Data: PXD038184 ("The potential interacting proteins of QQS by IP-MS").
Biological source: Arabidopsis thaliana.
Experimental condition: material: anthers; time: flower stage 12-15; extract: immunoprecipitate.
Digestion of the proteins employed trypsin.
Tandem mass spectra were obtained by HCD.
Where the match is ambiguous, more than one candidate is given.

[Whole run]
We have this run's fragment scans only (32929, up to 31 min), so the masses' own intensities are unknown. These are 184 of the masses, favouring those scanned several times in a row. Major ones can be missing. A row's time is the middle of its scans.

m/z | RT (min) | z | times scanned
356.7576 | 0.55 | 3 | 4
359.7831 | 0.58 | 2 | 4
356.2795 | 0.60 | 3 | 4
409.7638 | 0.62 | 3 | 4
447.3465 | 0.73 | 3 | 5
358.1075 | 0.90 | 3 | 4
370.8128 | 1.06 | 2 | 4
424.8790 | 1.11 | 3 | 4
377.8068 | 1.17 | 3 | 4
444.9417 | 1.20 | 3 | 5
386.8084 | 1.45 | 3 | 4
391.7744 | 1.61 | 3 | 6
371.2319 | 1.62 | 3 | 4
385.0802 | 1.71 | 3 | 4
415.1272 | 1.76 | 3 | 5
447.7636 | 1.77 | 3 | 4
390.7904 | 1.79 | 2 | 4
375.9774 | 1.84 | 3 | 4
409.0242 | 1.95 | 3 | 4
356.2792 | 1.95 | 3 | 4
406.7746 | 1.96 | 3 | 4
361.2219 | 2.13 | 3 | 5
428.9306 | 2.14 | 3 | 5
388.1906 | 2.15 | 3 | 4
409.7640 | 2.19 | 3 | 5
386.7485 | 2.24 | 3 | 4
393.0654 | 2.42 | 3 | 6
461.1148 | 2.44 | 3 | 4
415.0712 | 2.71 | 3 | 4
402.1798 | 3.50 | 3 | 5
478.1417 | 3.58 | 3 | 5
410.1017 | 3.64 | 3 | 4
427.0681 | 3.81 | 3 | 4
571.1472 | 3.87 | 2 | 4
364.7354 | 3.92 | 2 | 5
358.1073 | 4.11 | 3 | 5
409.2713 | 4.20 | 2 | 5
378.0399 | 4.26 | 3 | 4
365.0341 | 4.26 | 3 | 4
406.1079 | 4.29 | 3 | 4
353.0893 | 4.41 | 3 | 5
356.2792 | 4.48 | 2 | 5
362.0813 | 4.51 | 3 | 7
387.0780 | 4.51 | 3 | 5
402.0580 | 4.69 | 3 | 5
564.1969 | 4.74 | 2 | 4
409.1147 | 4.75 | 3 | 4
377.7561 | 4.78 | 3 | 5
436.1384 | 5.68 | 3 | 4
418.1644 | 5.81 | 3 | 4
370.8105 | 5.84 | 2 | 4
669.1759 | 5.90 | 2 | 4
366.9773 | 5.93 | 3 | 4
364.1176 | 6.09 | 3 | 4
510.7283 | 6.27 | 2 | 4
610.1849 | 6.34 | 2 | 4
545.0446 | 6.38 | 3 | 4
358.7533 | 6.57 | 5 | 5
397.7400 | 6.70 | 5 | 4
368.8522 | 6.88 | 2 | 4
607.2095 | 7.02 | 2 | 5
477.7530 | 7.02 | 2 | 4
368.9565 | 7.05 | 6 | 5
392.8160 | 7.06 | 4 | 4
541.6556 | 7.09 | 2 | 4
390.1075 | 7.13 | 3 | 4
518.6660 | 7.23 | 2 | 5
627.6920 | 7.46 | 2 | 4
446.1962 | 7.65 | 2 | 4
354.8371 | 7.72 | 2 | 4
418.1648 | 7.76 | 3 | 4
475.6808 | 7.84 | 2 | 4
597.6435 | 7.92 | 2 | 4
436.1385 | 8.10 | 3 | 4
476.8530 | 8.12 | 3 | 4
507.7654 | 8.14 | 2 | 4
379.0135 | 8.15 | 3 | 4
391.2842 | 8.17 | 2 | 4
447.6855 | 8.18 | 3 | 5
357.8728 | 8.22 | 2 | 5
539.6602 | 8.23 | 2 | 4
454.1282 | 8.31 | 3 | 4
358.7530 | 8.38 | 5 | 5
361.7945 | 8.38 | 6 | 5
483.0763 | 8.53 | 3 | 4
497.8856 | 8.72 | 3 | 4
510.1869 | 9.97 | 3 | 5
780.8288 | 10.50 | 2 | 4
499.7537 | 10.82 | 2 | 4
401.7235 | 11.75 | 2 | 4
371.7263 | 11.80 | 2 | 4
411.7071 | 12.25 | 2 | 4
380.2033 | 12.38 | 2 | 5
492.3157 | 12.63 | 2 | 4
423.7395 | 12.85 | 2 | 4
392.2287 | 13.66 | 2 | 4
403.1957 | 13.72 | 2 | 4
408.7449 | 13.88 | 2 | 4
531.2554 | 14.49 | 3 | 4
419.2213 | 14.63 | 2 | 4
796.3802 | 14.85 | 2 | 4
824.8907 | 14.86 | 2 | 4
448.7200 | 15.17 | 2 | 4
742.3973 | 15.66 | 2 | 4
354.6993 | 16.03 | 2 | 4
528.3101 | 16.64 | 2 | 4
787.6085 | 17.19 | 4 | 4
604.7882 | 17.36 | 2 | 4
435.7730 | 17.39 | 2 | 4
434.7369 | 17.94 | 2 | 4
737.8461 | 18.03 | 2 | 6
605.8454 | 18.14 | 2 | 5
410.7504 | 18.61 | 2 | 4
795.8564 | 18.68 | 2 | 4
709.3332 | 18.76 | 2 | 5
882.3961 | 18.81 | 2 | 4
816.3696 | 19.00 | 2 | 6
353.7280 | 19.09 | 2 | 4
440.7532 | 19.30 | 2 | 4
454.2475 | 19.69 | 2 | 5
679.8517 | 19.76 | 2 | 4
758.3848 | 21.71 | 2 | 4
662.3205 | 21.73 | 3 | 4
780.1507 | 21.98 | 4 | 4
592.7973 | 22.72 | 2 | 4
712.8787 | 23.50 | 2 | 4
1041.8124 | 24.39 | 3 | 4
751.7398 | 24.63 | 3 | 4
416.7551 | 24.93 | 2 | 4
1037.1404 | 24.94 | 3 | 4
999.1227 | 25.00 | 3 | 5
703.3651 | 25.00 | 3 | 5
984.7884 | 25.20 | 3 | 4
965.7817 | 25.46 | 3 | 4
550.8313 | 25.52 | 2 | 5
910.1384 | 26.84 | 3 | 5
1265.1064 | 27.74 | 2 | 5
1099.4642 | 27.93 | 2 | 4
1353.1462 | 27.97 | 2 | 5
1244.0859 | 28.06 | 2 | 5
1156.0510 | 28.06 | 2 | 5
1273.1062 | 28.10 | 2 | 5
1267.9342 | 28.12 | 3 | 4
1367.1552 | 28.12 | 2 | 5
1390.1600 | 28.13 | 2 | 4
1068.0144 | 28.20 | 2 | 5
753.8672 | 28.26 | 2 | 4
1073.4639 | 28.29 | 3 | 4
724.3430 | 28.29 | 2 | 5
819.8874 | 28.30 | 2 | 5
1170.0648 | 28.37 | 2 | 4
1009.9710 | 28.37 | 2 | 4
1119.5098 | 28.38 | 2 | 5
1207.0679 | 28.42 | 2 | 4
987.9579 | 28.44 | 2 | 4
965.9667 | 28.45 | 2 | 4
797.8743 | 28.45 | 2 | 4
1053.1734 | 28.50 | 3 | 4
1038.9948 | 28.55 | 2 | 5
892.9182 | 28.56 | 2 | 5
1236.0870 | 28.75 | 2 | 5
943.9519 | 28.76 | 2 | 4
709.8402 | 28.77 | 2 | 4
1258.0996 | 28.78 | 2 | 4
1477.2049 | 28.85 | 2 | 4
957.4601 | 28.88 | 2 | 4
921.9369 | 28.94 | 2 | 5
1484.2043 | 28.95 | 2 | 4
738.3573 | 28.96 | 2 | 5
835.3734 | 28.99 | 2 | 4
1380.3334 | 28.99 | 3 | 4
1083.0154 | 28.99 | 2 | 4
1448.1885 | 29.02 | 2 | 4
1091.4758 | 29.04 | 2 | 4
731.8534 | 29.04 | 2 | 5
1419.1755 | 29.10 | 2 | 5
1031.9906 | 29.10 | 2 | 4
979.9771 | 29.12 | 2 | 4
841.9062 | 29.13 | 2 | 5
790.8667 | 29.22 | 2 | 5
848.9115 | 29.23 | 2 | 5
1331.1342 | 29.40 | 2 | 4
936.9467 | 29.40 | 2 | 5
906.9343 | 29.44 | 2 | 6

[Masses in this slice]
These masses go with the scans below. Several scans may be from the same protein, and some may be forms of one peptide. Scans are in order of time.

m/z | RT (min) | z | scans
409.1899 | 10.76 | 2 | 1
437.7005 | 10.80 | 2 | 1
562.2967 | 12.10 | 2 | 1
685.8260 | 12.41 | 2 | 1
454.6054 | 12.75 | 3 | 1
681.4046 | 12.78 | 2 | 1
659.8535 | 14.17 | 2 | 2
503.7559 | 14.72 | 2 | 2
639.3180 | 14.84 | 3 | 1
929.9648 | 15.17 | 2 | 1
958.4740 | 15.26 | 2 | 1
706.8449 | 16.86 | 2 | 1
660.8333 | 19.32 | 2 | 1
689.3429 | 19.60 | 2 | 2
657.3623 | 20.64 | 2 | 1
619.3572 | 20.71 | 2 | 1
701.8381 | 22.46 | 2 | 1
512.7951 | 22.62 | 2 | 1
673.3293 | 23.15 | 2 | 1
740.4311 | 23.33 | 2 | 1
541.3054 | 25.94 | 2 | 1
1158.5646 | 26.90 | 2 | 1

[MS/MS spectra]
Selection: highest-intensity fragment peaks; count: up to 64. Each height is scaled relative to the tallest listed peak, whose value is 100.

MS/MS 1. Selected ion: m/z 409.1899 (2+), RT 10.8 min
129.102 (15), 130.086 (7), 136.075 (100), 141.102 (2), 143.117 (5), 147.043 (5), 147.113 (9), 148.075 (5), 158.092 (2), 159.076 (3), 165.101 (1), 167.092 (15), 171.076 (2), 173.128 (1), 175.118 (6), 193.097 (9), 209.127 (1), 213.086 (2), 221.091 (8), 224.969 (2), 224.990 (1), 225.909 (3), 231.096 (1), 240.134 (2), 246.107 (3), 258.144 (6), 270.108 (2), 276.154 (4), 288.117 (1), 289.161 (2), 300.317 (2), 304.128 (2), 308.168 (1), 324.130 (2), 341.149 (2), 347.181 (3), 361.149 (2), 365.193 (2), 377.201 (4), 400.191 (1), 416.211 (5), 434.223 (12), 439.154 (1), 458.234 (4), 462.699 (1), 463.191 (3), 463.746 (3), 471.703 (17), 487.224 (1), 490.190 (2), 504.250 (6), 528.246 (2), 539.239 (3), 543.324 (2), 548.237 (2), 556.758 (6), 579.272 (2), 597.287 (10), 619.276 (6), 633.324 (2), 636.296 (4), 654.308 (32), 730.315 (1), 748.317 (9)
Rank 1: YGYGTEK [0.99]
Fragment ions:
- y1 +K, 147.113
- y2 +E, 276.154
- y3 +T, 377.201
- y4 +G, 434.223
- y5 +Y, 597.287
- y6 +G, 654.308
- b2 +YG, 221.091
- y1-H2O, 129.102
- y1-NH3, 130.086
- y2-H2O, 258.144
- y4-H2O, 416.211
- y5-H2O, 579.272
- y6-H2O, 636.296
- a2, 193.097
- internal-GT, 159.076
- internal-TE-H2O, 213.086
- internal-TE, 231.096
- internal-GTE-H2O, 270.108
- internal-GTE, 288.117
- immonium Y, 136.075

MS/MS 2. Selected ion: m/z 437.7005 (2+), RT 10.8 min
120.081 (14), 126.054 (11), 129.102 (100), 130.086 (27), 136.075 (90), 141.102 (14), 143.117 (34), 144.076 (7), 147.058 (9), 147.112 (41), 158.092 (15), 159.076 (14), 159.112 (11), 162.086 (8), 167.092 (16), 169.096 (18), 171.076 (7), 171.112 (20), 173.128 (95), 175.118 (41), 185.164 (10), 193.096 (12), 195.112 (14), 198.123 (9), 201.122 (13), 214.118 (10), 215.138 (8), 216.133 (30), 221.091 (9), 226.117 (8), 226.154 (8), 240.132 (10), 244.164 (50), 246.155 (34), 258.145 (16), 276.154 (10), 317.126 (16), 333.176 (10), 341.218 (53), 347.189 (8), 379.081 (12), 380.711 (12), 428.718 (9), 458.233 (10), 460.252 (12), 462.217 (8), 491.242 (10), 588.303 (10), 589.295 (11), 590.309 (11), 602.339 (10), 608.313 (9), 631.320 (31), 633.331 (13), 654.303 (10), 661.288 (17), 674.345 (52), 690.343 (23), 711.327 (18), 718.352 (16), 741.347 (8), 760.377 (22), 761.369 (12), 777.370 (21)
Rank 1: YGYGTE(+57.02)K [0.45] or anything else [0.55]
Fragment ions:
- y1 +K, 147.112
- y2 +E(+57.02), 333.176
- y4 +GT, 491.242
- y5 +Y, 654.303
- y6 +G, 711.327
- b2 +YG, 221.091
- y1-H2O, 129.102
- y1-NH3, 130.086
- a2, 193.096
- immonium Y, 136.075

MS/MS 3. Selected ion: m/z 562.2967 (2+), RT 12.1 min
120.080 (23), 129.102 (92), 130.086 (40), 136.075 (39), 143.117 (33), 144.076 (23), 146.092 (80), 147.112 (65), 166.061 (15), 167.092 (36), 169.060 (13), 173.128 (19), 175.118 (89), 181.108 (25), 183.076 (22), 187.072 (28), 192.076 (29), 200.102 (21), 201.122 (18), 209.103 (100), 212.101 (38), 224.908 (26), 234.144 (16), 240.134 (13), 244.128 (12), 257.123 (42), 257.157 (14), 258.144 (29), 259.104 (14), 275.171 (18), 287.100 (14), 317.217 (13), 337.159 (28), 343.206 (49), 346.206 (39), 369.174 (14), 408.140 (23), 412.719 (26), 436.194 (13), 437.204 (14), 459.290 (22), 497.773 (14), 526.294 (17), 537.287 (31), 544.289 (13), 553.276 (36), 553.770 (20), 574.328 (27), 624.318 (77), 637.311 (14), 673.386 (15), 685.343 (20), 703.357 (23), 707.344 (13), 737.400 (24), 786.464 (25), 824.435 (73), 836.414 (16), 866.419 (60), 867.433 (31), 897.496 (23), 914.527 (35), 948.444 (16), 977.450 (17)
Rank 1: EGISISH(+57.02)PAR [0.90]
Fragment ions:
- y1 +R, 175.118
- y3 +PA, 343.206
- y4 +H(+57.02), 537.287
- y5 +S, 624.318
- y6 +I, 737.400
- y7 +S, 824.435
- y7^2, 412.719
- y9^2 +GI, 497.773
- b2 +EG, 187.072
- b2-H2O, 169.060
- b4-H2O, 369.174
- internal-GIS-H2O, 240.134
- internal-GIS, 258.144

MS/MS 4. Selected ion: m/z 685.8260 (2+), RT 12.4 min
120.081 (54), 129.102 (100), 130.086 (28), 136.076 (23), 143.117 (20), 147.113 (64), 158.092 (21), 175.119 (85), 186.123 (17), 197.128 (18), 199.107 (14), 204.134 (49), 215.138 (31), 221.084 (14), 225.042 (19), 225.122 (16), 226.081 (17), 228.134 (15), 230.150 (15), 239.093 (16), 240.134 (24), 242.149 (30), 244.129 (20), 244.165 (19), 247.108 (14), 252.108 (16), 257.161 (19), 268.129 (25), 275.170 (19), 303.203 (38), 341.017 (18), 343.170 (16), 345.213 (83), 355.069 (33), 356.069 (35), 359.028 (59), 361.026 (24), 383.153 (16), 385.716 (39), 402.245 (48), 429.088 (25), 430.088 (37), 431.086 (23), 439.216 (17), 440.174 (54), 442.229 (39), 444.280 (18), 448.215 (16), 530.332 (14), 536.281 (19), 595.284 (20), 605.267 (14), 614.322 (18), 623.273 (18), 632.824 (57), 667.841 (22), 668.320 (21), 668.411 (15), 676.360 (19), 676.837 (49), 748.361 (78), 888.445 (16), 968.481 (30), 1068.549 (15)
Rank 1: ELENHPDFNAGK [0.90]
Fragment ions:
- y1 +K, 147.113
- y2 +G, 204.134
- y3 +A, 275.170
- y5 +FN, 536.281
- y7 +PD, 748.361
- b5, 623.273
- y1-H2O, 129.102
- y1-NH3, 130.086
- y2-H2O, 186.123
- y3-H2O, 257.161
- b2-H2O, 225.122
- b5-H2O, 605.267
- a2, 215.138
- a5, 595.284
- immonium F, 120.081

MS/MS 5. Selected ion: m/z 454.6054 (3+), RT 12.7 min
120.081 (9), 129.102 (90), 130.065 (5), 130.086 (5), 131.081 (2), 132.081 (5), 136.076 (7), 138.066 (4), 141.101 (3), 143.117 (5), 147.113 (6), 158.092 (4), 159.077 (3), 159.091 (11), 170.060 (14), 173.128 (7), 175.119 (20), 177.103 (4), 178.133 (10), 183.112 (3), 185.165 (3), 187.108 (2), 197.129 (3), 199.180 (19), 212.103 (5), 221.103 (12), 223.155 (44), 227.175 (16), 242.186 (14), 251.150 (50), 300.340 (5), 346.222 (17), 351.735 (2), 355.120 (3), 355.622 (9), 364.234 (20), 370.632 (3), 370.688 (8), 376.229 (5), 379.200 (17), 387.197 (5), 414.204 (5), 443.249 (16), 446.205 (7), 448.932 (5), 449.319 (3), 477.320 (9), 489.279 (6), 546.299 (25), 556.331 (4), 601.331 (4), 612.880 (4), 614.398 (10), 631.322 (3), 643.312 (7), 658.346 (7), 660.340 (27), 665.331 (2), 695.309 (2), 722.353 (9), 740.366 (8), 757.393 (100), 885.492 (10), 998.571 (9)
Rank 1: HLILKPNGSNLR [0.99]
Fragment ions:
- y1 +R, 175.119
- y4 +SNL, 489.279
- y5 +G, 546.299
- y6 +N, 660.340
- y7 +P, 757.393
- y7^2, 379.200
- y8 +K, 885.492
- y8^2, 443.249
- y9 +L, 998.571
- y10^2 +I, 556.331
- y11^2 +L, 612.880
- b2 +HL, 251.150
- b3 +I, 364.234
- b4 +L, 477.320
- b6^2 +KP, 351.735
- y1-NH3, 158.092
- y6-NH3, 643.312
- y7-NH3, 740.366
- y7-NH3^2, 370.688
- b3-H2O, 346.222
- a2, 223.155
- a4, 449.319
- precursor-NH3^3, 448.932
- internal-LI-CO, 199.180
- internal-PN, 212.103
- internal-LI, 227.175
- internal-LK, 242.186

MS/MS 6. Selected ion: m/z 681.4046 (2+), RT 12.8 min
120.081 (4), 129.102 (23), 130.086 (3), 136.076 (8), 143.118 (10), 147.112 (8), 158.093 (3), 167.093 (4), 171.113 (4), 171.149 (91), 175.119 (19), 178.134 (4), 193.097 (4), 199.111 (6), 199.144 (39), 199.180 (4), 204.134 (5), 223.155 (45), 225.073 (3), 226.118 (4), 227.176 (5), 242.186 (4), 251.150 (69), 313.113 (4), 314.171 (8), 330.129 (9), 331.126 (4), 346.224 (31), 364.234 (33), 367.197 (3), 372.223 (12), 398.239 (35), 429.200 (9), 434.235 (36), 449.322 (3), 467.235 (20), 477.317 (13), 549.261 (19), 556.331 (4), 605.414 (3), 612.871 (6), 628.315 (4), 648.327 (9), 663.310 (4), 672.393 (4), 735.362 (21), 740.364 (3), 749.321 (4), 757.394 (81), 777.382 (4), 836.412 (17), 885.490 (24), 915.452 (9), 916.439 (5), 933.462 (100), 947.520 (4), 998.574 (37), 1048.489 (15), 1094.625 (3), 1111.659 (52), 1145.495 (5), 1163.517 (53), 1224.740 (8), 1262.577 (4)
Same neutral mass as scan 5, in a different charge state and at about the same time. Recurring here: that scan's b3, b4, y1, y7, y8, y9, y10^2 and y11^2.
Rank 1: HLILKPNGSNLR [0.99]
Fragment ions:
- y1 +R, 175.119
- y7, 757.394
- y8 +K, 885.490
- y9 +L, 998.574
- y10 +I, 1111.659
- y10^2, 556.331
- y11 +L, 1224.740
- y11^2, 612.871
- b2 +HL, 251.150
- b3 +I, 364.234
- b4 +L, 477.317
- b5 +K, 605.414
- y1-NH3, 158.093
- y7-NH3, 740.364
- y10-NH3, 1094.625
- b3-H2O, 346.224
- a2, 223.155
- a4, 449.322
- precursor-H2O^2, 672.393
- internal-LI-CO, 199.180
- internal-LI, 227.176
- internal-LK, 242.186

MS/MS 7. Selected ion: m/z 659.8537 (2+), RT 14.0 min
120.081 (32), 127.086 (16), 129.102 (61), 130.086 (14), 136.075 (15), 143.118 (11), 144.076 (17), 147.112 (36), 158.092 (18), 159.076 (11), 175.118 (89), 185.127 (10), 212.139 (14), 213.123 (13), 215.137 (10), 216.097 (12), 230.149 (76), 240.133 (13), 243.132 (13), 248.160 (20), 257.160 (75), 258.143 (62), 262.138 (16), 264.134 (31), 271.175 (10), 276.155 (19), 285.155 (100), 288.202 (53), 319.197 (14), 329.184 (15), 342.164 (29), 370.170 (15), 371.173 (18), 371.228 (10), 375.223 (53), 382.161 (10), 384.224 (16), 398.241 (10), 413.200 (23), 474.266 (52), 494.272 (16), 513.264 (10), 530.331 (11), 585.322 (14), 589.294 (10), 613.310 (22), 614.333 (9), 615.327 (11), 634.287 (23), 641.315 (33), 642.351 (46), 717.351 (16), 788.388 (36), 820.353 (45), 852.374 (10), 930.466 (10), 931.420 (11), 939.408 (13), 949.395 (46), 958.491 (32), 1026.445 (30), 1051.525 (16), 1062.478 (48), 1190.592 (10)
Rank 1: unidentified

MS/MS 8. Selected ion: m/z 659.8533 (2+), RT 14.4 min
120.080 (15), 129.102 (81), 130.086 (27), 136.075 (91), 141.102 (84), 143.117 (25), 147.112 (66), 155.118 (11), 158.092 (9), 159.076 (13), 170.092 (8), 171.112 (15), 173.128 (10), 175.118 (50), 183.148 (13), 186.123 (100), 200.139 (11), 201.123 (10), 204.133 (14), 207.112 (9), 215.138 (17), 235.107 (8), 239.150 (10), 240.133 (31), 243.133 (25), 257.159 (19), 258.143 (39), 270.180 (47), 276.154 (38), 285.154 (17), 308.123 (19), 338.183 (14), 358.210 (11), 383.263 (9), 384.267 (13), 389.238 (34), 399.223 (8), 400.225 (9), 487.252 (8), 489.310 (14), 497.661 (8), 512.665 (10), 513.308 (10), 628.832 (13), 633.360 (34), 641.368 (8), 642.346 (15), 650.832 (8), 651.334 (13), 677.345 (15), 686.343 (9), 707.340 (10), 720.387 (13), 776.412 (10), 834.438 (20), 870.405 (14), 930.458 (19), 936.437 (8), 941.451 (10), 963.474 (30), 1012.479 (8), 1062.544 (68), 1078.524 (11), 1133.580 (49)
Rank 1: (+57.02)-KAVENSPFLEK [0.85] or K(+57.02)AVENSPFLEK [0.05]
The site of the modification is ambiguous.
Fragment ions (top candidate):
- y1 +K, 147.112
- y2 +E, 276.154
- y3 +L, 389.238
- y5 +PF, 633.360
- y6 +S, 720.387
- y7 +N, 834.438
- y8 +E, 963.474
- y9 +V, 1062.544
- y10 +A, 1133.580
- b1 +(+57.02)-K, 186.123
- b2 +A, 257.159
- b6, 686.343
- b8 +PF, 930.458
- y1-H2O, 129.102
- y1-NH3, 130.086
- y2-H2O, 258.143
- b2-H2O, 239.150
- b2-NH3, 240.133
- precursor-NH3^2, 651.334
- internal-AV-CO, 143.117
- internal-AV, 171.112
- internal-LE-CO, 215.138
- internal-LE, 243.133
- internal-PFL, 358.210
- internal-PFLE, 487.252
- immonium F, 120.080

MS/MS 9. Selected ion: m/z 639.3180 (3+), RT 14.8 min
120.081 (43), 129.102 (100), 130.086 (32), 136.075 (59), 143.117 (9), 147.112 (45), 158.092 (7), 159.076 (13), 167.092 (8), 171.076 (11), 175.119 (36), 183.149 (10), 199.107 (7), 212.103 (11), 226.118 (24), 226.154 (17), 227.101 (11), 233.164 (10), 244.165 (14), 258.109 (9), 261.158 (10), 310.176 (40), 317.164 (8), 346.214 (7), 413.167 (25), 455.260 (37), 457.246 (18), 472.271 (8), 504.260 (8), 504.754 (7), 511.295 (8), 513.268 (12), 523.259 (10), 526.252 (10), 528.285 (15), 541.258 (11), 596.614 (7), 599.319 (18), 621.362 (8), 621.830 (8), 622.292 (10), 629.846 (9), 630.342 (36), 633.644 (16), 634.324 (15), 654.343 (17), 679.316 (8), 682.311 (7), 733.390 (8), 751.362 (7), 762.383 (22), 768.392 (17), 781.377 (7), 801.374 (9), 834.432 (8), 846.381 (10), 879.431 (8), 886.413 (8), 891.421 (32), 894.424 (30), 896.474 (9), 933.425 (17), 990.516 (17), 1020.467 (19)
Rank 1: KPEE(+57.02)INKEEYAAFYK [0.75] or KPE(+57.02)EINKEEYAAFYK [0.10]
The site of the modification is ambiguous.
Fragment ions (top candidate):
- y1 +K, 147.112
- y2 +Y, 310.176
- y3 +F, 457.246
- y4 +A, 528.285
- y5 +A, 599.319
- y6 +Y, 762.383
- y7 +E, 891.421
- y8 +E, 1020.467
- y12^2, 781.377
- y14^2 +PE, 894.424
- b2 +KP, 226.154
- b4 +EE(+57.02), 541.258
- b5 +I, 654.343
- b6 +N, 768.392
- b7 +K, 896.474
- b8^2 +E, 513.268
- y1-H2O, 129.102
- y1-NH3, 130.086
- b4-H2O, 523.259
- b6-NH3, 751.362
- b8-H2O^2, 504.260
- b8-NH3^2, 504.754
- precursor-NH3^3, 633.644
- internal-PE-CO, 199.107
- internal-PE, 227.101
- internal-PEE(+57.02), 413.167
- internal-PEE(+57.02)I, 526.252
- immonium F, 120.081
- immonium Y, 136.075

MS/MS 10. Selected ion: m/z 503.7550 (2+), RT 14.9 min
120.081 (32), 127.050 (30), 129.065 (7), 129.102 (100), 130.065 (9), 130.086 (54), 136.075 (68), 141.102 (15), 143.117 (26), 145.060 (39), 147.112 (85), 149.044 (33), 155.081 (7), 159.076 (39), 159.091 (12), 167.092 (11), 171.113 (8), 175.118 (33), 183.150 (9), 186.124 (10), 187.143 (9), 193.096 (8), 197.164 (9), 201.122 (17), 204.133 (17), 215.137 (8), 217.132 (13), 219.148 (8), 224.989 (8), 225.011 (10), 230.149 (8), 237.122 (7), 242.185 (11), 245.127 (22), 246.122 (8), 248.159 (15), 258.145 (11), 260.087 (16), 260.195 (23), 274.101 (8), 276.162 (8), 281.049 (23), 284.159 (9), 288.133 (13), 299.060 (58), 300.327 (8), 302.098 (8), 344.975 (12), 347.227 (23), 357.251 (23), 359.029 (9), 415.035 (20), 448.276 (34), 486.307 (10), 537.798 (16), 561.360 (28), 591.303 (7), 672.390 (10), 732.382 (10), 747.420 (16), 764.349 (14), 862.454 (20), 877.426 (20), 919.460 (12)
Rank 1: SGDE(+57.02)LTSLK [0.85] or anything else [0.15]
Fragment ions:
- y1 +K, 147.112
- y2 +L, 260.195
- y3 +S, 347.227
- y4 +T, 448.276
- y5 +L, 561.360
- y6 +E(+57.02), 747.420
- y7 +D, 862.454
- y8 +G, 919.460
- b2 +SG, 145.060
- b3 +D, 260.087
- y1-H2O, 129.102
- y1-NH3, 130.086
- y2-H2O, 242.185
- b2-H2O, 127.050

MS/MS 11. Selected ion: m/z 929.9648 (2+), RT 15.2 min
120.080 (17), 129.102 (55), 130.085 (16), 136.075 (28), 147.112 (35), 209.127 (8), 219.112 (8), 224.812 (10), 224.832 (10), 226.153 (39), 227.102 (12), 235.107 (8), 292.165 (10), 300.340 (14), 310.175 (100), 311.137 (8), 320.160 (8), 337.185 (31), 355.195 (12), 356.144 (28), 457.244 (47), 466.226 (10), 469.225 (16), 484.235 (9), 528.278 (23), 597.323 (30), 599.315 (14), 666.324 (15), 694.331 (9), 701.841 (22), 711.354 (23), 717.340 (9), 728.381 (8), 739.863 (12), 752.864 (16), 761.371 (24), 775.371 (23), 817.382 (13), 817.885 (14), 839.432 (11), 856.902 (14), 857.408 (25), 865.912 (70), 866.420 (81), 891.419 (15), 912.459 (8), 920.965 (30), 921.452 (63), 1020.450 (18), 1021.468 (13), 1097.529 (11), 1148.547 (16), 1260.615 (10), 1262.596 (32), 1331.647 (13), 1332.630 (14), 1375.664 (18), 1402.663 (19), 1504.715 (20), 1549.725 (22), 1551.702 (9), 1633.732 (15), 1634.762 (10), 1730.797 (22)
Rank 1: KPEEINKEEYAAFYK [0.99]
Fragment ions:
- y1 +K, 147.112
- y2 +Y, 310.175
- y3 +F, 457.244
- y4 +A, 528.278
- y5 +A, 599.315
- y7 +EY, 891.419
- y8 +E, 1020.450
- y9 +K, 1148.547
- y10 +N, 1262.596
- y11 +I, 1375.664
- y12 +E, 1504.715
- y12^2, 752.864
- y13 +E, 1633.732
- y13^2, 817.382
- y14 +P, 1730.797
- y14^2, 865.912
- b2 +KP, 226.153
- b3 +E, 355.195
- b4 +E, 484.235
- b5 +I, 597.323
- b6 +N, 711.354
- b9 +KEE, 1097.529
- b10 +Y, 1260.615
- b11 +A, 1331.647
- b11^2, 666.324
- b12 +A, 1402.663
- b12^2, 701.841
- b13 +F, 1549.725
- b13^2, 775.371
- b14^2 +Y, 856.902
- y1-H2O, 129.102
- y1-NH3, 130.085
- y2-H2O, 292.165
- y14-NH3^2, 857.408
- b2-NH3, 209.127
- b3-H2O, 337.185
- b4-H2O, 466.226
- b6-NH3, 694.331
- precursor-H2O^2, 920.965
- precursor-NH3^2, 921.452
- internal-AF, 219.112
- internal-PE, 227.102
- internal-YA, 235.107
- internal-FY, 311.137
- internal-PEE, 356.144
- internal-PEEI, 469.225
- immonium F, 120.080
- immonium Y, 136.075
- y13^2 isotope, 817.885
- y14^2 isotope, 866.420

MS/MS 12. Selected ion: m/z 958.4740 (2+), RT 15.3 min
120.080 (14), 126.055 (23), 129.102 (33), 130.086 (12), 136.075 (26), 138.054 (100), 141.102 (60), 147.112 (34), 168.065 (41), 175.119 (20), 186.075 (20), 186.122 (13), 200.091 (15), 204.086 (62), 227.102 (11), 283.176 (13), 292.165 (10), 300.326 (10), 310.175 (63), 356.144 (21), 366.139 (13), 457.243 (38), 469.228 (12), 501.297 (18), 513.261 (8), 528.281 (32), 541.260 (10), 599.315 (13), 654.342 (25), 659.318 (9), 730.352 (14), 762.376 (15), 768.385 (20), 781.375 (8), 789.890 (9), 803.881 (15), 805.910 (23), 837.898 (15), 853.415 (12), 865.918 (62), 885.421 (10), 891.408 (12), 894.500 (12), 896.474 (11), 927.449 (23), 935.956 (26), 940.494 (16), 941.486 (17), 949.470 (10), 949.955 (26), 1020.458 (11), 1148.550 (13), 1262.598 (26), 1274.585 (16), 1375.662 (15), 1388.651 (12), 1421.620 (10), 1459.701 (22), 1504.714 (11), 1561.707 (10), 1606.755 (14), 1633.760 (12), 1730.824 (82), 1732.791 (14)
Compared with scan 11, the neutral mass is about 57.02 Da heavier. The peaks in common include that scan's y8, y9, y10, y11, y12, y13, y14 and y14^2. Moved by the same mass: scan 11's b2 to 283.176, b4 to 541.260, b5 to 654.342, b6 to 768.385, b11 to 1388.651.
Rank 1: (+57.02)-KPEEINKEEYAAFYK [0.75] or K(+57.02)PEEINKEEYAAFYK [0.10]
The site of the modification is ambiguous.
Fragment ions (top candidate):
- y1 +K, 147.112
- y2 +Y, 310.175
- y3 +F, 457.243
- y4 +A, 528.281
- y5 +A, 599.315
- y6 +Y, 762.376
- y7 +E, 891.408
- y8 +E, 1020.458
- y9 +K, 1148.550
- y10 +N, 1262.598
- y11 +I, 1375.662
- y12 +E, 1504.714
- y13 +E, 1633.760
- y14 +P, 1730.824
- y14^2, 865.918
- b1 +(+57.02)-K, 186.122
- b2 +P, 283.176
- b4 +EE, 541.260
- b5 +I, 654.342
- b6 +N, 768.385
- b7 +K, 896.474
- b8^2 +E, 513.261
- b10^2 +EY, 659.318
- b11 +A, 1388.651
- b12 +A, 1459.701
- b12^2, 730.352
- b13 +F, 1606.755
- b13^2, 803.881
- b14^2 +Y, 885.421
- y1-H2O, 129.102
- y1-NH3, 130.086
- y2-H2O, 292.165
- precursor-H2O^2, 949.470
- precursor-NH3^2, 949.955
- internal-PE, 227.102
- internal-PEE, 356.144
- internal-PEEI, 469.228
- immonium F, 120.080
- immonium Y, 136.075

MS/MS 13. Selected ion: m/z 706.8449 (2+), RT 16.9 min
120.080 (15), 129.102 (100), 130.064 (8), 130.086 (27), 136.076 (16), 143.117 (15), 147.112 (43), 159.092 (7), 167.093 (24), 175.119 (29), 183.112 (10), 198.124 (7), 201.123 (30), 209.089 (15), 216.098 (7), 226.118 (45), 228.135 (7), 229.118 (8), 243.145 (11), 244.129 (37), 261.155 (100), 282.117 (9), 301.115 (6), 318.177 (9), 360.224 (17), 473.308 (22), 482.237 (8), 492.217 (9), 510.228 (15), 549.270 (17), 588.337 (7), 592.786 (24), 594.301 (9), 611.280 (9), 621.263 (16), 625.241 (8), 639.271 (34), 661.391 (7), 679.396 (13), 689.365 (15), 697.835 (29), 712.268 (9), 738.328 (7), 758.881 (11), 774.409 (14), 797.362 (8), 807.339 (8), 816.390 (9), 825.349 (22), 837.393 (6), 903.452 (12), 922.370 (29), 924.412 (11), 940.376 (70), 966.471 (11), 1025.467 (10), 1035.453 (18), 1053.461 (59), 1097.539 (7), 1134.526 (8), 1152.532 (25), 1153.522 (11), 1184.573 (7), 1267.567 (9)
Rank 1: EVSH(+57.02)EWDLVNK [0.75] or anything else [0.25]
Fragment ions:
- y1 +K, 147.112
- y2 +N, 261.155
- y3 +V, 360.224
- y4 +L, 473.308
- y5 +D, 588.337
- y6 +W, 774.409
- y7 +E, 903.452
- y8 +H(+57.02), 1097.539
- y8^2, 549.270
- y9 +S, 1184.573
- y9^2, 592.786
- b2 +EV, 229.118
- b4 +SH(+57.02), 510.228
- b5 +E, 639.271
- b6 +W, 825.349
- b7 +D, 940.376
- b8 +L, 1053.461
- b9 +V, 1152.532
- y1-H2O, 129.102
- y1-NH3, 130.086
- y2-H2O, 243.145
- y2-NH3, 244.129
- b4-H2O, 492.217
- b5-H2O, 621.263
- b6-H2O, 807.339
- b7-H2O, 922.370
- b8-H2O, 1035.453
- b9-H2O, 1134.526
- a2, 201.123
- a4, 482.237
- a5, 611.280
- a8, 1025.467
- precursor-H2O^2, 697.835
- internal-SH(+57.02), 282.117
- immonium W, 159.092

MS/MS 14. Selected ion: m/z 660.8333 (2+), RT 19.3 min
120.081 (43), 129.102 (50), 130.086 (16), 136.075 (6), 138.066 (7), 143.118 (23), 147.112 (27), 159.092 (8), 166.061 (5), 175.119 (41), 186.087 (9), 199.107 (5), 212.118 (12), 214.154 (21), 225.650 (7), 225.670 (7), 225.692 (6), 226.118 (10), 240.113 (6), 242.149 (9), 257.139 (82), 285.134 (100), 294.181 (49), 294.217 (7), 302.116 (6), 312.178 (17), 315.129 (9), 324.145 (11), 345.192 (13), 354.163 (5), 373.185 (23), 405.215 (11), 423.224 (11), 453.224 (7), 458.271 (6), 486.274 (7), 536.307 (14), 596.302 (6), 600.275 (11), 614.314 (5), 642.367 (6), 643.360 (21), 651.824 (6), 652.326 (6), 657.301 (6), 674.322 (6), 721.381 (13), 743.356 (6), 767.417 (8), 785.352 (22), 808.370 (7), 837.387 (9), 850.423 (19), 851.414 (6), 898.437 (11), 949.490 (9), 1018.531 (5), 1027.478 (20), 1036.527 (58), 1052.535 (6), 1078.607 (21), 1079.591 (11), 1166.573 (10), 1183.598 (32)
Rank 1: HFSVEGQLEFK [0.99]
Fragment ions:
- y1 +K, 147.112
- y2 +F, 294.181
- y3 +E, 423.224
- y4 +L, 536.307
- y6 +GQ, 721.381
- y7 +E, 850.423
- y8 +V, 949.490
- y9 +S, 1036.527
- y10 +F, 1183.598
- b2 +HF, 285.134
- b5 +SVE, 600.275
- b6 +G, 657.301
- b7 +Q, 785.352
- b8 +L, 898.437
- b9 +E, 1027.478
- y1-H2O, 129.102
- y1-NH3, 130.086
- y3-H2O, 405.215
- y9-H2O, 1018.531
- y10-NH3, 1166.573
- b4-H2O, 453.224
- a2, 257.139
- precursor-H2O^2, 651.824
- precursor-NH3^2, 652.326
- internal-GQ, 186.087
- internal-QL-CO, 214.154
- internal-QL, 242.149
- internal-EGQ, 315.129
- immonium F, 120.081

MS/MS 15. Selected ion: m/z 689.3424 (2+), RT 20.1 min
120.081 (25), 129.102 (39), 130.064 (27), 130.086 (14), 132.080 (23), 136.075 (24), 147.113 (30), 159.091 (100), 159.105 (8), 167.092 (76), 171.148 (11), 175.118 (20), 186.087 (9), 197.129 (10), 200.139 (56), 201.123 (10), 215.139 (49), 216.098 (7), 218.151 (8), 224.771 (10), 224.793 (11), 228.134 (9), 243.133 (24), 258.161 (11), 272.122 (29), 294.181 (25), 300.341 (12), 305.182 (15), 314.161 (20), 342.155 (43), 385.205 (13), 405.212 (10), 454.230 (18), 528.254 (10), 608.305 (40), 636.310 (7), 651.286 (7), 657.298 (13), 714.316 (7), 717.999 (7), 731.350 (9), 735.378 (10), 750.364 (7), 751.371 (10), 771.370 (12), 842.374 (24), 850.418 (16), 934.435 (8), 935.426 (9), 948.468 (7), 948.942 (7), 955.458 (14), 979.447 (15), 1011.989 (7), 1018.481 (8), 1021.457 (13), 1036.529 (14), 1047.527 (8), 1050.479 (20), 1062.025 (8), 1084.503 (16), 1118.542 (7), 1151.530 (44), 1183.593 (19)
Relative to scan 14, the neutral mass is about 57.02 Da heavier. Recurring here: that scan's y1, y2, y7, y9 and y10. Shifted by that mass: that scan's b2 to 342.155, b5 to 657.298, b6 to 714.316, b7 to 842.374, b8 to 955.458.
Rank 1: H(+57.02)FSVEGQLEFK [0.85] or anything else [0.15]
Fragment ions:
- y1 +K, 147.113
- y2 +F, 294.181
- y7, 850.418
- y9 +SV, 1036.529
- y10 +F, 1183.593
- b2 +H(+57.02)F, 342.155
- b4 +SV, 528.254
- b5 +E, 657.298
- b6 +G, 714.316
- b7 +Q, 842.374
- b8 +L, 955.458
- b9 +E, 1084.503
- y1-H2O, 129.102
- y1-NH3, 130.086
- y3-H2O, 405.212
- a1, 167.092
- a2, 314.161
- immonium F, 120.081

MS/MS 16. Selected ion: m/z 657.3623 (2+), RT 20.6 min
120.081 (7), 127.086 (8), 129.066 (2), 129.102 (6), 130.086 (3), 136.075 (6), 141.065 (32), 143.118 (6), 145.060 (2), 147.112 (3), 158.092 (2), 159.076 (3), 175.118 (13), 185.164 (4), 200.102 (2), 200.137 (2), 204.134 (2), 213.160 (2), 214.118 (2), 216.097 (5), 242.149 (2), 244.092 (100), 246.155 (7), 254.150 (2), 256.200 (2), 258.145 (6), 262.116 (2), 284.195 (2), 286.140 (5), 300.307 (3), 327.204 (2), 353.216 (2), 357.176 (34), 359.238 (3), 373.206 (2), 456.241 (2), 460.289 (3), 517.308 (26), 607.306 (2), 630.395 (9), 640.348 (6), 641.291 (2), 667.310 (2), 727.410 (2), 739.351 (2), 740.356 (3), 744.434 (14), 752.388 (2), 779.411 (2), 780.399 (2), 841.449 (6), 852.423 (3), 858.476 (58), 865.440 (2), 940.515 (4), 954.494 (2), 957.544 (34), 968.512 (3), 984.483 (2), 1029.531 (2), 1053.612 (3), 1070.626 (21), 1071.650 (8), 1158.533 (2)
Rank 1: (+57.02)-ADLVNNLGTIAR [0.60] or AD(+57.02)LVNNLGTIAR [0.25] or anything else [0.15]
The site of the modification is ambiguous.
Fragment ions (top candidate):
- y1 +R, 175.118
- y2 +A, 246.155
- y3 +I, 359.238
- y4 +T, 460.289
- y5 +G, 517.308
- y6 +L, 630.395
- y7 +N, 744.434
- y8 +N, 858.476
- y9 +V, 957.544
- y10 +L, 1070.626
- b1 +(+57.02)-A, 129.066
- b2 +D, 244.092
- b3 +L, 357.176
- b4 +V, 456.241
- y1-NH3, 158.092
- y7-NH3, 727.410
- y8-NH3, 841.449
- y9-NH3, 940.515
- a2, 216.097
- internal-GT-H2O, 141.065
- internal-GT, 159.076
- internal-LV-CO, 185.164
- internal-LV, 213.160
- internal-VN, 214.118
- internal-LVN, 327.204

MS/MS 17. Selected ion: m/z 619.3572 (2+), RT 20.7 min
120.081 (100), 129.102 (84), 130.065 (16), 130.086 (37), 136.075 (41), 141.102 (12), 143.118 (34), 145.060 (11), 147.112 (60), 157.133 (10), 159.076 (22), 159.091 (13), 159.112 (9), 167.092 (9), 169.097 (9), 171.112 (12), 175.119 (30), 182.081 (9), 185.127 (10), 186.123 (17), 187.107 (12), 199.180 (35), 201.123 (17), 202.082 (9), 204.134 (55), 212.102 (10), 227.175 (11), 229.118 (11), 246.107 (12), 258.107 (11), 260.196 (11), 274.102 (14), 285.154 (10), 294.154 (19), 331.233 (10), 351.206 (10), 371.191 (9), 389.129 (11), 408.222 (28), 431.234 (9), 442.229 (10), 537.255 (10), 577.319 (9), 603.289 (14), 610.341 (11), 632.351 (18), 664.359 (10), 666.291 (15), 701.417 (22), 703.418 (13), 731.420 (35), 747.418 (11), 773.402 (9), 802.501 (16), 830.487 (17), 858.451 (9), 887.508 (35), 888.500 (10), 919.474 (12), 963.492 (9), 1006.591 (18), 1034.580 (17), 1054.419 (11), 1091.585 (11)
Rank 1: (+57.02)-RFVTAVVGFGK [0.50] or anything else [0.50]
Fragment ions:
- y1 +K, 147.112
- y2 +G, 204.134
- y3 +F, 351.206
- y4 +G, 408.222
- b5, 632.351
- b6 +V, 731.420
- b7 +V, 830.487
- b8 +G, 887.508
- b9 +F, 1034.580
- b10 +G, 1091.585
- y1-H2O, 129.102
- y1-NH3, 130.086
- y2-H2O, 186.123
- y2-NH3, 187.107
- precursor-H2O^2, 610.341
- immonium F, 120.081

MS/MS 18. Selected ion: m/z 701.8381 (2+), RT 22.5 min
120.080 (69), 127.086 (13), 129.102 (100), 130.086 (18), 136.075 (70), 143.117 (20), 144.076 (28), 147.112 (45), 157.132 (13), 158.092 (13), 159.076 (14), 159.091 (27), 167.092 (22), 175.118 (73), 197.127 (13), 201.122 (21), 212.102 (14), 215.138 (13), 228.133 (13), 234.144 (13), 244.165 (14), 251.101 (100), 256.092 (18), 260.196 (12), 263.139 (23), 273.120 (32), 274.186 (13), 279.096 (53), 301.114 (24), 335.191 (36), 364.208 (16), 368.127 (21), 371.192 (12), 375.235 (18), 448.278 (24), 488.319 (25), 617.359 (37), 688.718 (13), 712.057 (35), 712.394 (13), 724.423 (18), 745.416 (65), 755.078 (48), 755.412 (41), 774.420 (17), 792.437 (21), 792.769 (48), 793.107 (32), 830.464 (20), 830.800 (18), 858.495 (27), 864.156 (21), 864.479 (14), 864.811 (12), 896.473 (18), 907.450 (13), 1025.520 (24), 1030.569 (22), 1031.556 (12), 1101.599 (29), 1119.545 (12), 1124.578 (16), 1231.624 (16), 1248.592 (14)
Rank 1: DYVED(+57.02)YLITSK [0.75] or anything else [0.25]
Fragment ions:
- y1 +K, 147.112
- y2 +S, 234.144
- y3 +T, 335.191
- y4 +I, 448.278
- y6 +YL, 724.423
- y7 +D(+57.02), 896.473
- y8 +E, 1025.520
- y9 +V, 1124.578
- b2 +DY, 279.096
- y1-H2O, 129.102
- y1-NH3, 130.086
- a2, 251.101
- immonium Y, 136.075

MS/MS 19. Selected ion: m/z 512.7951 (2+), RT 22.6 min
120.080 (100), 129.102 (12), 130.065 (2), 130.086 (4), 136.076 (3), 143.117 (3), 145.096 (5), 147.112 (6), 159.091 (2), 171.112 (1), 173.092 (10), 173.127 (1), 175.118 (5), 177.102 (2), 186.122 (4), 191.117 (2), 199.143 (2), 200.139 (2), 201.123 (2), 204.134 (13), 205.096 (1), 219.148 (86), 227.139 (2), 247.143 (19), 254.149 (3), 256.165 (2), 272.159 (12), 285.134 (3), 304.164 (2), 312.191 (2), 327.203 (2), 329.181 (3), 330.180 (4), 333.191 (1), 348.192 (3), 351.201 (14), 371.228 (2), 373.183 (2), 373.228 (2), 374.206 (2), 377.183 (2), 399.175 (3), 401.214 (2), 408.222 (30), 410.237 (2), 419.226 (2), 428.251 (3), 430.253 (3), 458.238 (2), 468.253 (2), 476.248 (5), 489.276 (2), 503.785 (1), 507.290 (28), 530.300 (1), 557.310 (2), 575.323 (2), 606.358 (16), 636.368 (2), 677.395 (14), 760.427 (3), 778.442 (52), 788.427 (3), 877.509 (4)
Rank 1: FVTAVVGFGK [0.99]
Fragment ions:
- y1 +K, 147.112
- y2 +G, 204.134
- y3 +F, 351.201
- y4 +G, 408.222
- y5 +V, 507.290
- y5^2, 254.149
- y6 +V, 606.358
- y7 +A, 677.395
- y8 +T, 778.442
- y9 +V, 877.509
- b2 +FV, 247.143
- b3 +T, 348.192
- b4 +A, 419.226
- y1-H2O, 129.102
- y1-NH3, 130.086
- y2-H2O, 186.122
- y3-H2O, 333.191
- y8-H2O, 760.427
- y9-H2O^2, 430.253
- b3-H2O, 330.180
- b4-H2O, 401.214
- a2, 219.148
- precursor-H2O^2, 503.785
- internal-AV-CO, 143.117
- internal-TA-CO, 145.096
- internal-AV, 171.112
- internal-TA, 173.092
- internal-VT-CO, 173.127
- internal-GF-CO, 177.102
- internal-VV, 199.143
- internal-VT, 201.123
- internal-GF, 205.096
- internal-VVG, 256.165
- internal-VTA, 272.159
- internal-VGF, 304.164
- internal-AVVG, 327.203
- internal-VTAV, 371.228
- immonium F, 120.080

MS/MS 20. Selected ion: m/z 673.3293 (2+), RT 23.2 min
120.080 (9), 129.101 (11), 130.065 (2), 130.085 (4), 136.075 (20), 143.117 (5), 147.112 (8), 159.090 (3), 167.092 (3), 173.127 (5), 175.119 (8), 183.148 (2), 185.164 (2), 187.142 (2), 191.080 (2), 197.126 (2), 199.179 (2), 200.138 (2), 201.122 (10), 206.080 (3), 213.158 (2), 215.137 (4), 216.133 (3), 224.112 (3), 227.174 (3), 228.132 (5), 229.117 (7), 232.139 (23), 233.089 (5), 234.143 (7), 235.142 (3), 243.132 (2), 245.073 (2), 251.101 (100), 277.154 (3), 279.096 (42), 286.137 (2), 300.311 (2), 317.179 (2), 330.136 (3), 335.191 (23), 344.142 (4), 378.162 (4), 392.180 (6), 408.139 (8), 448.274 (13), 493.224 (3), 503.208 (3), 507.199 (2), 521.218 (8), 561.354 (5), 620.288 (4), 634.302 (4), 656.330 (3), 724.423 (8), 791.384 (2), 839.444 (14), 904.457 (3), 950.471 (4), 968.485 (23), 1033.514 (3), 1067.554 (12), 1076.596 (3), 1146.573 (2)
Rank 1: DYVEDYLITSK [0.99]
Fragment ions:
- y1 +K, 147.112
- y2 +S, 234.143
- y3 +T, 335.191
- y4 +I, 448.274
- y5 +L, 561.354
- y6 +Y, 724.423
- y7 +D, 839.444
- y8 +E, 968.485
- y9 +V, 1067.554
- b2 +DY, 279.096
- b3 +V, 378.162
- b4 +E, 507.199
- y1-H2O, 129.101
- y1-NH3, 130.085
- y2-H2O, 216.133
- y3-H2O, 317.179
- y8-H2O, 950.471
- a2, 251.101
- internal-IT-CO, 187.142
- internal-IT-H2O, 197.126
- internal-LI-CO, 199.179
- internal-VE-CO, 201.122
- internal-IT, 215.137
- internal-LI, 227.174
- internal-VE, 229.117
- internal-ED, 245.073
- internal-YL, 277.154
- internal-VED, 344.142
- internal-YVE, 392.180
- internal-EDY, 408.139
- internal-EDYL, 521.218
- immonium Y, 136.075

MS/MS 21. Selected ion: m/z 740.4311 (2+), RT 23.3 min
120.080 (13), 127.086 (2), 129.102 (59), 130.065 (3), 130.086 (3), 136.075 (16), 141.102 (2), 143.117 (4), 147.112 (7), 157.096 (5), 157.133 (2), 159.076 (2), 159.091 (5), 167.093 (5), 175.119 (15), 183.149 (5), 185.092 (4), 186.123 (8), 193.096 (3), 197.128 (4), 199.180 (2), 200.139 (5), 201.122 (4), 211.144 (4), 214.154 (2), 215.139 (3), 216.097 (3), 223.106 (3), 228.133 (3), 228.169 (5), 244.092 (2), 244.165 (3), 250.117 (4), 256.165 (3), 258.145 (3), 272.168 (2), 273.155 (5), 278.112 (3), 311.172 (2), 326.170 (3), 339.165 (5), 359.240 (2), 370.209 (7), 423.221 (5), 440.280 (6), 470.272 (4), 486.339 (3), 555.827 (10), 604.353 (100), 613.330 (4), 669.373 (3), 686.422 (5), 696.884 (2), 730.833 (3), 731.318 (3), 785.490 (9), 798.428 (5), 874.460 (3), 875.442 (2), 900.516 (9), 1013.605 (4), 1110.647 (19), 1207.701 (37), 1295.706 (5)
Rank 1: SGKPPLDVAELVVR [0.99]
Fragment ions:
- y1 +R, 175.119
- y4 +LVV, 486.339
- y6 +AE, 686.422
- y7 +V, 785.490
- y8 +D, 900.516
- y9 +L, 1013.605
- y10 +P, 1110.647
- y10^2, 555.827
- y11 +P, 1207.701
- y11^2, 604.353
- b3 +SGK, 273.155
- b4 +P, 370.209
- internal-PL-CO, 183.149
- internal-GK, 186.123
- internal-PL, 211.144
- internal-PLD, 326.170
- internal-PPLD, 423.221

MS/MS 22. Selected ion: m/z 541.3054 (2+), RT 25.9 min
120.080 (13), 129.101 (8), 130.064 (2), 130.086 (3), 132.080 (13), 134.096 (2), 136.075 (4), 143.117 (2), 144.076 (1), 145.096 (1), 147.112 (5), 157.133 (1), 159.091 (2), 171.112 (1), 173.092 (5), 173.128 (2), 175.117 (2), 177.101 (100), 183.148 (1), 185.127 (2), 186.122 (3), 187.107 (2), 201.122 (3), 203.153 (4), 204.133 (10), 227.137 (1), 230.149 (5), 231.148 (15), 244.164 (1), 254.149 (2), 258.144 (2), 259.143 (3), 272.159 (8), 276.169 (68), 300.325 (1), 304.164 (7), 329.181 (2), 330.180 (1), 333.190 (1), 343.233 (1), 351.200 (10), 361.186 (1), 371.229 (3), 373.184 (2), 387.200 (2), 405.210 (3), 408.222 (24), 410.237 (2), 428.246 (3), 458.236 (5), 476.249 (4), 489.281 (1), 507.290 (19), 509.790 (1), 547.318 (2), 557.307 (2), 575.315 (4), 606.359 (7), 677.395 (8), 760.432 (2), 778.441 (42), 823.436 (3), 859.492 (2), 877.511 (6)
Against scan 19, this peptide measures about 57.02 Da heavier. Recurring here: that scan's y3, y4, y5, y5^2, y6, y7, y8 and y9. Shifted by that mass: scan 19's b2 to 304.164, b3 to 405.210, b4 to 476.249.
Rank 1: (+57.02)-FVTAVVGFGK [0.85] or anything else [0.15]
Fragment ions:
- y1 +K, 147.112
- y2 +G, 204.133
- y3 +F, 351.200
- y4 +G, 408.222
- y5 +V, 507.290
- y5^2, 254.149
- y6 +V, 606.359
- y7 +A, 677.395
- y8 +T, 778.441
- y9 +V, 877.511
- b2 +(+57.02)-FV, 304.164
- b3 +T, 405.210
- b4 +A, 476.249
- b5 +V, 575.315
- y1-H2O, 129.101
- y1-NH3, 130.086
- y2-H2O, 186.122
- y2-NH3, 187.107
- y3-H2O, 333.190
- y8-H2O, 760.432
- y9-H2O, 859.492
- b3-H2O, 387.200
- b4-H2O, 458.236
- b5-H2O, 557.307
- a1, 177.101
- a2, 276.169
- a5, 547.318
- internal-AV-CO, 143.117
- internal-TA-CO, 145.096
- internal-AV, 171.112
- internal-TA, 173.092
- internal-VT-CO, 173.128
- internal-VT, 201.122
- internal-VTA, 272.159
- internal-VGFG, 361.186
- internal-VTAV, 371.229
- immonium F, 120.080

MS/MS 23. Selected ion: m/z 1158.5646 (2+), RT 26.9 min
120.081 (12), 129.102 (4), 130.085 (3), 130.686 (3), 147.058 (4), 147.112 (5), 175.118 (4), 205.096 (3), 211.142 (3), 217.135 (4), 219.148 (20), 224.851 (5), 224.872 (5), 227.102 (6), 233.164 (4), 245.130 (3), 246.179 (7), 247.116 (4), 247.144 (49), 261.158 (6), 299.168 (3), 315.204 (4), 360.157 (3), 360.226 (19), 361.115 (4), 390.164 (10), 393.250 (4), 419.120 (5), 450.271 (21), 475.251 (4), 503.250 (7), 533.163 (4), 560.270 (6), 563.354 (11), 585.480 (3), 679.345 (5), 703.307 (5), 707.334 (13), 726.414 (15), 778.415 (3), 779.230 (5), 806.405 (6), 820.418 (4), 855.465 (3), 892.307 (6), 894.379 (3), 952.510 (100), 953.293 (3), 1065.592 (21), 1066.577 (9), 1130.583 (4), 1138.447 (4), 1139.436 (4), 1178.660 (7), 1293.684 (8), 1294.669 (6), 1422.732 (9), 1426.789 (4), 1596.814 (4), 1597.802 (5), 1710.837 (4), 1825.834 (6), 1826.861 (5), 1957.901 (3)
Rank 1: VFIMDNC(+71.04)EDIIPEYLGFVK [0.90]
Fragment ions:
- y1 +K, 147.112
- y2 +V, 246.179
- y3 +F, 393.250
- y4 +G, 450.271
- y5 +L, 563.354
- y6 +Y, 726.414
- y7 +E, 855.465
- y8 +P, 952.510
- y9 +I, 1065.592
- y10 +I, 1178.660
- y11 +D, 1293.684
- y12 +E, 1422.732
- y13 +C(+71.04), 1596.814
- y14 +N, 1710.837
- y15 +D, 1825.834
- b2 +VF, 247.144
- b3 +I, 360.226
- b7, 894.379
- b9 +ED, 1138.447
- y1-H2O, 129.102
- y1-NH3, 130.085
- b6-NH3, 703.307
- a2, 219.148
- internal-GF, 205.096
- internal-IP, 211.142
- internal-IM-CO, 217.135
- internal-PE, 227.102
- internal-FI-CO, 233.164
- internal-IM, 245.130
- internal-FI, 261.158
- internal-IMD, 360.157
- internal-MDN, 361.115
- internal-PEY, 390.164
- internal-C(+71.04)ED, 419.120
- internal-IPEY, 503.250
- internal-DNC(+71.04)E, 533.163
- internal-PEYLG, 560.270
- internal-PEYLGF, 707.334
- immonium F, 120.081

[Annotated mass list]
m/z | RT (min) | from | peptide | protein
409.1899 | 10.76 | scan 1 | YGYGTEK | VSP2
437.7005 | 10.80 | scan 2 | YGYGTE(+57.02)K (only a guess) | VSP2, if the peptide is right
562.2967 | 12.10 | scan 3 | EGISISH(+57.02)PAR | CHLI1 (or a close relative)
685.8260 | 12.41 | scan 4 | ELENHPDFNAGK | At5g08100
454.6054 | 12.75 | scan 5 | HLILKPNGSNLR | VSP2
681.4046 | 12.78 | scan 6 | HLILKPNGSNLR | VSP2
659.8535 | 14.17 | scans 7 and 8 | (+57.02)-KAVENSPFLEK (site uncertain) | HSP90-3 (or a close relative)
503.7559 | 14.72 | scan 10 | SGDE(+57.02)LTSLK | HSP90-3 (or a close relative)
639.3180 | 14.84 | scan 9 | KPEE(+57.02)INKEEYAAFYK (site uncertain) | HSP90-3 (or a close relative)
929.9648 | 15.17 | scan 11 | KPEEINKEEYAAFYK | HSP90-3 (or a close relative)
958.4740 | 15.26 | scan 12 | (+57.02)-KPEEINKEEYAAFYK (site uncertain) | HSP90-3 (or a close relative)
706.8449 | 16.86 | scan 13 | EVSH(+57.02)EWDLVNK (uncertain) | HSP90-3 (or a close relative), if the peptide is right
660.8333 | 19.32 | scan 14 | HFSVEGQLEFK | HSP90-3 (or a close relative)
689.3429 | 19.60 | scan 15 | H(+57.02)FSVEGQLEFK | HSP90-3 (or a close relative)
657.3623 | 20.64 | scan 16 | (+57.02)-ADLVNNLGTIAR (site uncertain) | HSP90-3 (or a close relative)
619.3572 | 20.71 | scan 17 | (+57.02)-RFVTAVVGFGK (uncertain) | RPS30A, if the peptide is right
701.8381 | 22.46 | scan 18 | DYVED(+57.02)YLITSK (uncertain) | VSP2, if the peptide is right
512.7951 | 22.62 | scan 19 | FVTAVVGFGK | RPS30A
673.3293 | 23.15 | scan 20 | DYVEDYLITSK | VSP2
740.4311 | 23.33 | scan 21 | SGKPPLDVAELVVR | At5g08100
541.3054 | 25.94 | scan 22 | (+57.02)-FVTAVVGFGK | RPS30A
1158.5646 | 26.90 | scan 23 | VFIMDNC(+71.04)EDIIPEYLGFVK | HSP90-3 (or a close relative)

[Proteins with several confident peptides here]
- Scans 1, 5, 6 and 20: 3 peptides of Vegetative storage protein 2 (VSP2, O82122). These scans cover residues 76-86, 134-140 and 204-215 of its 265 residues. Scans 2 and 18 may belong here too.
- Scans 4 and 21: 2 peptides of Isoaspartyl peptidase/L-asparaginase 1 (At5g08100, P50287). These scans cover residues 44-69 of its 315 residues.
- Scans 8, 9, 10, 11, 12, 14, 15, 16 and 23: 6 peptides of Heat shock protein 90-3 (HSP90-3, P51818). These scans cover residues 88-99, 271-285, 299-309, 339-357, 441-449 and 471-481 of its 699 residues. Each could also come from a close relative. Scan 13 may belong here too.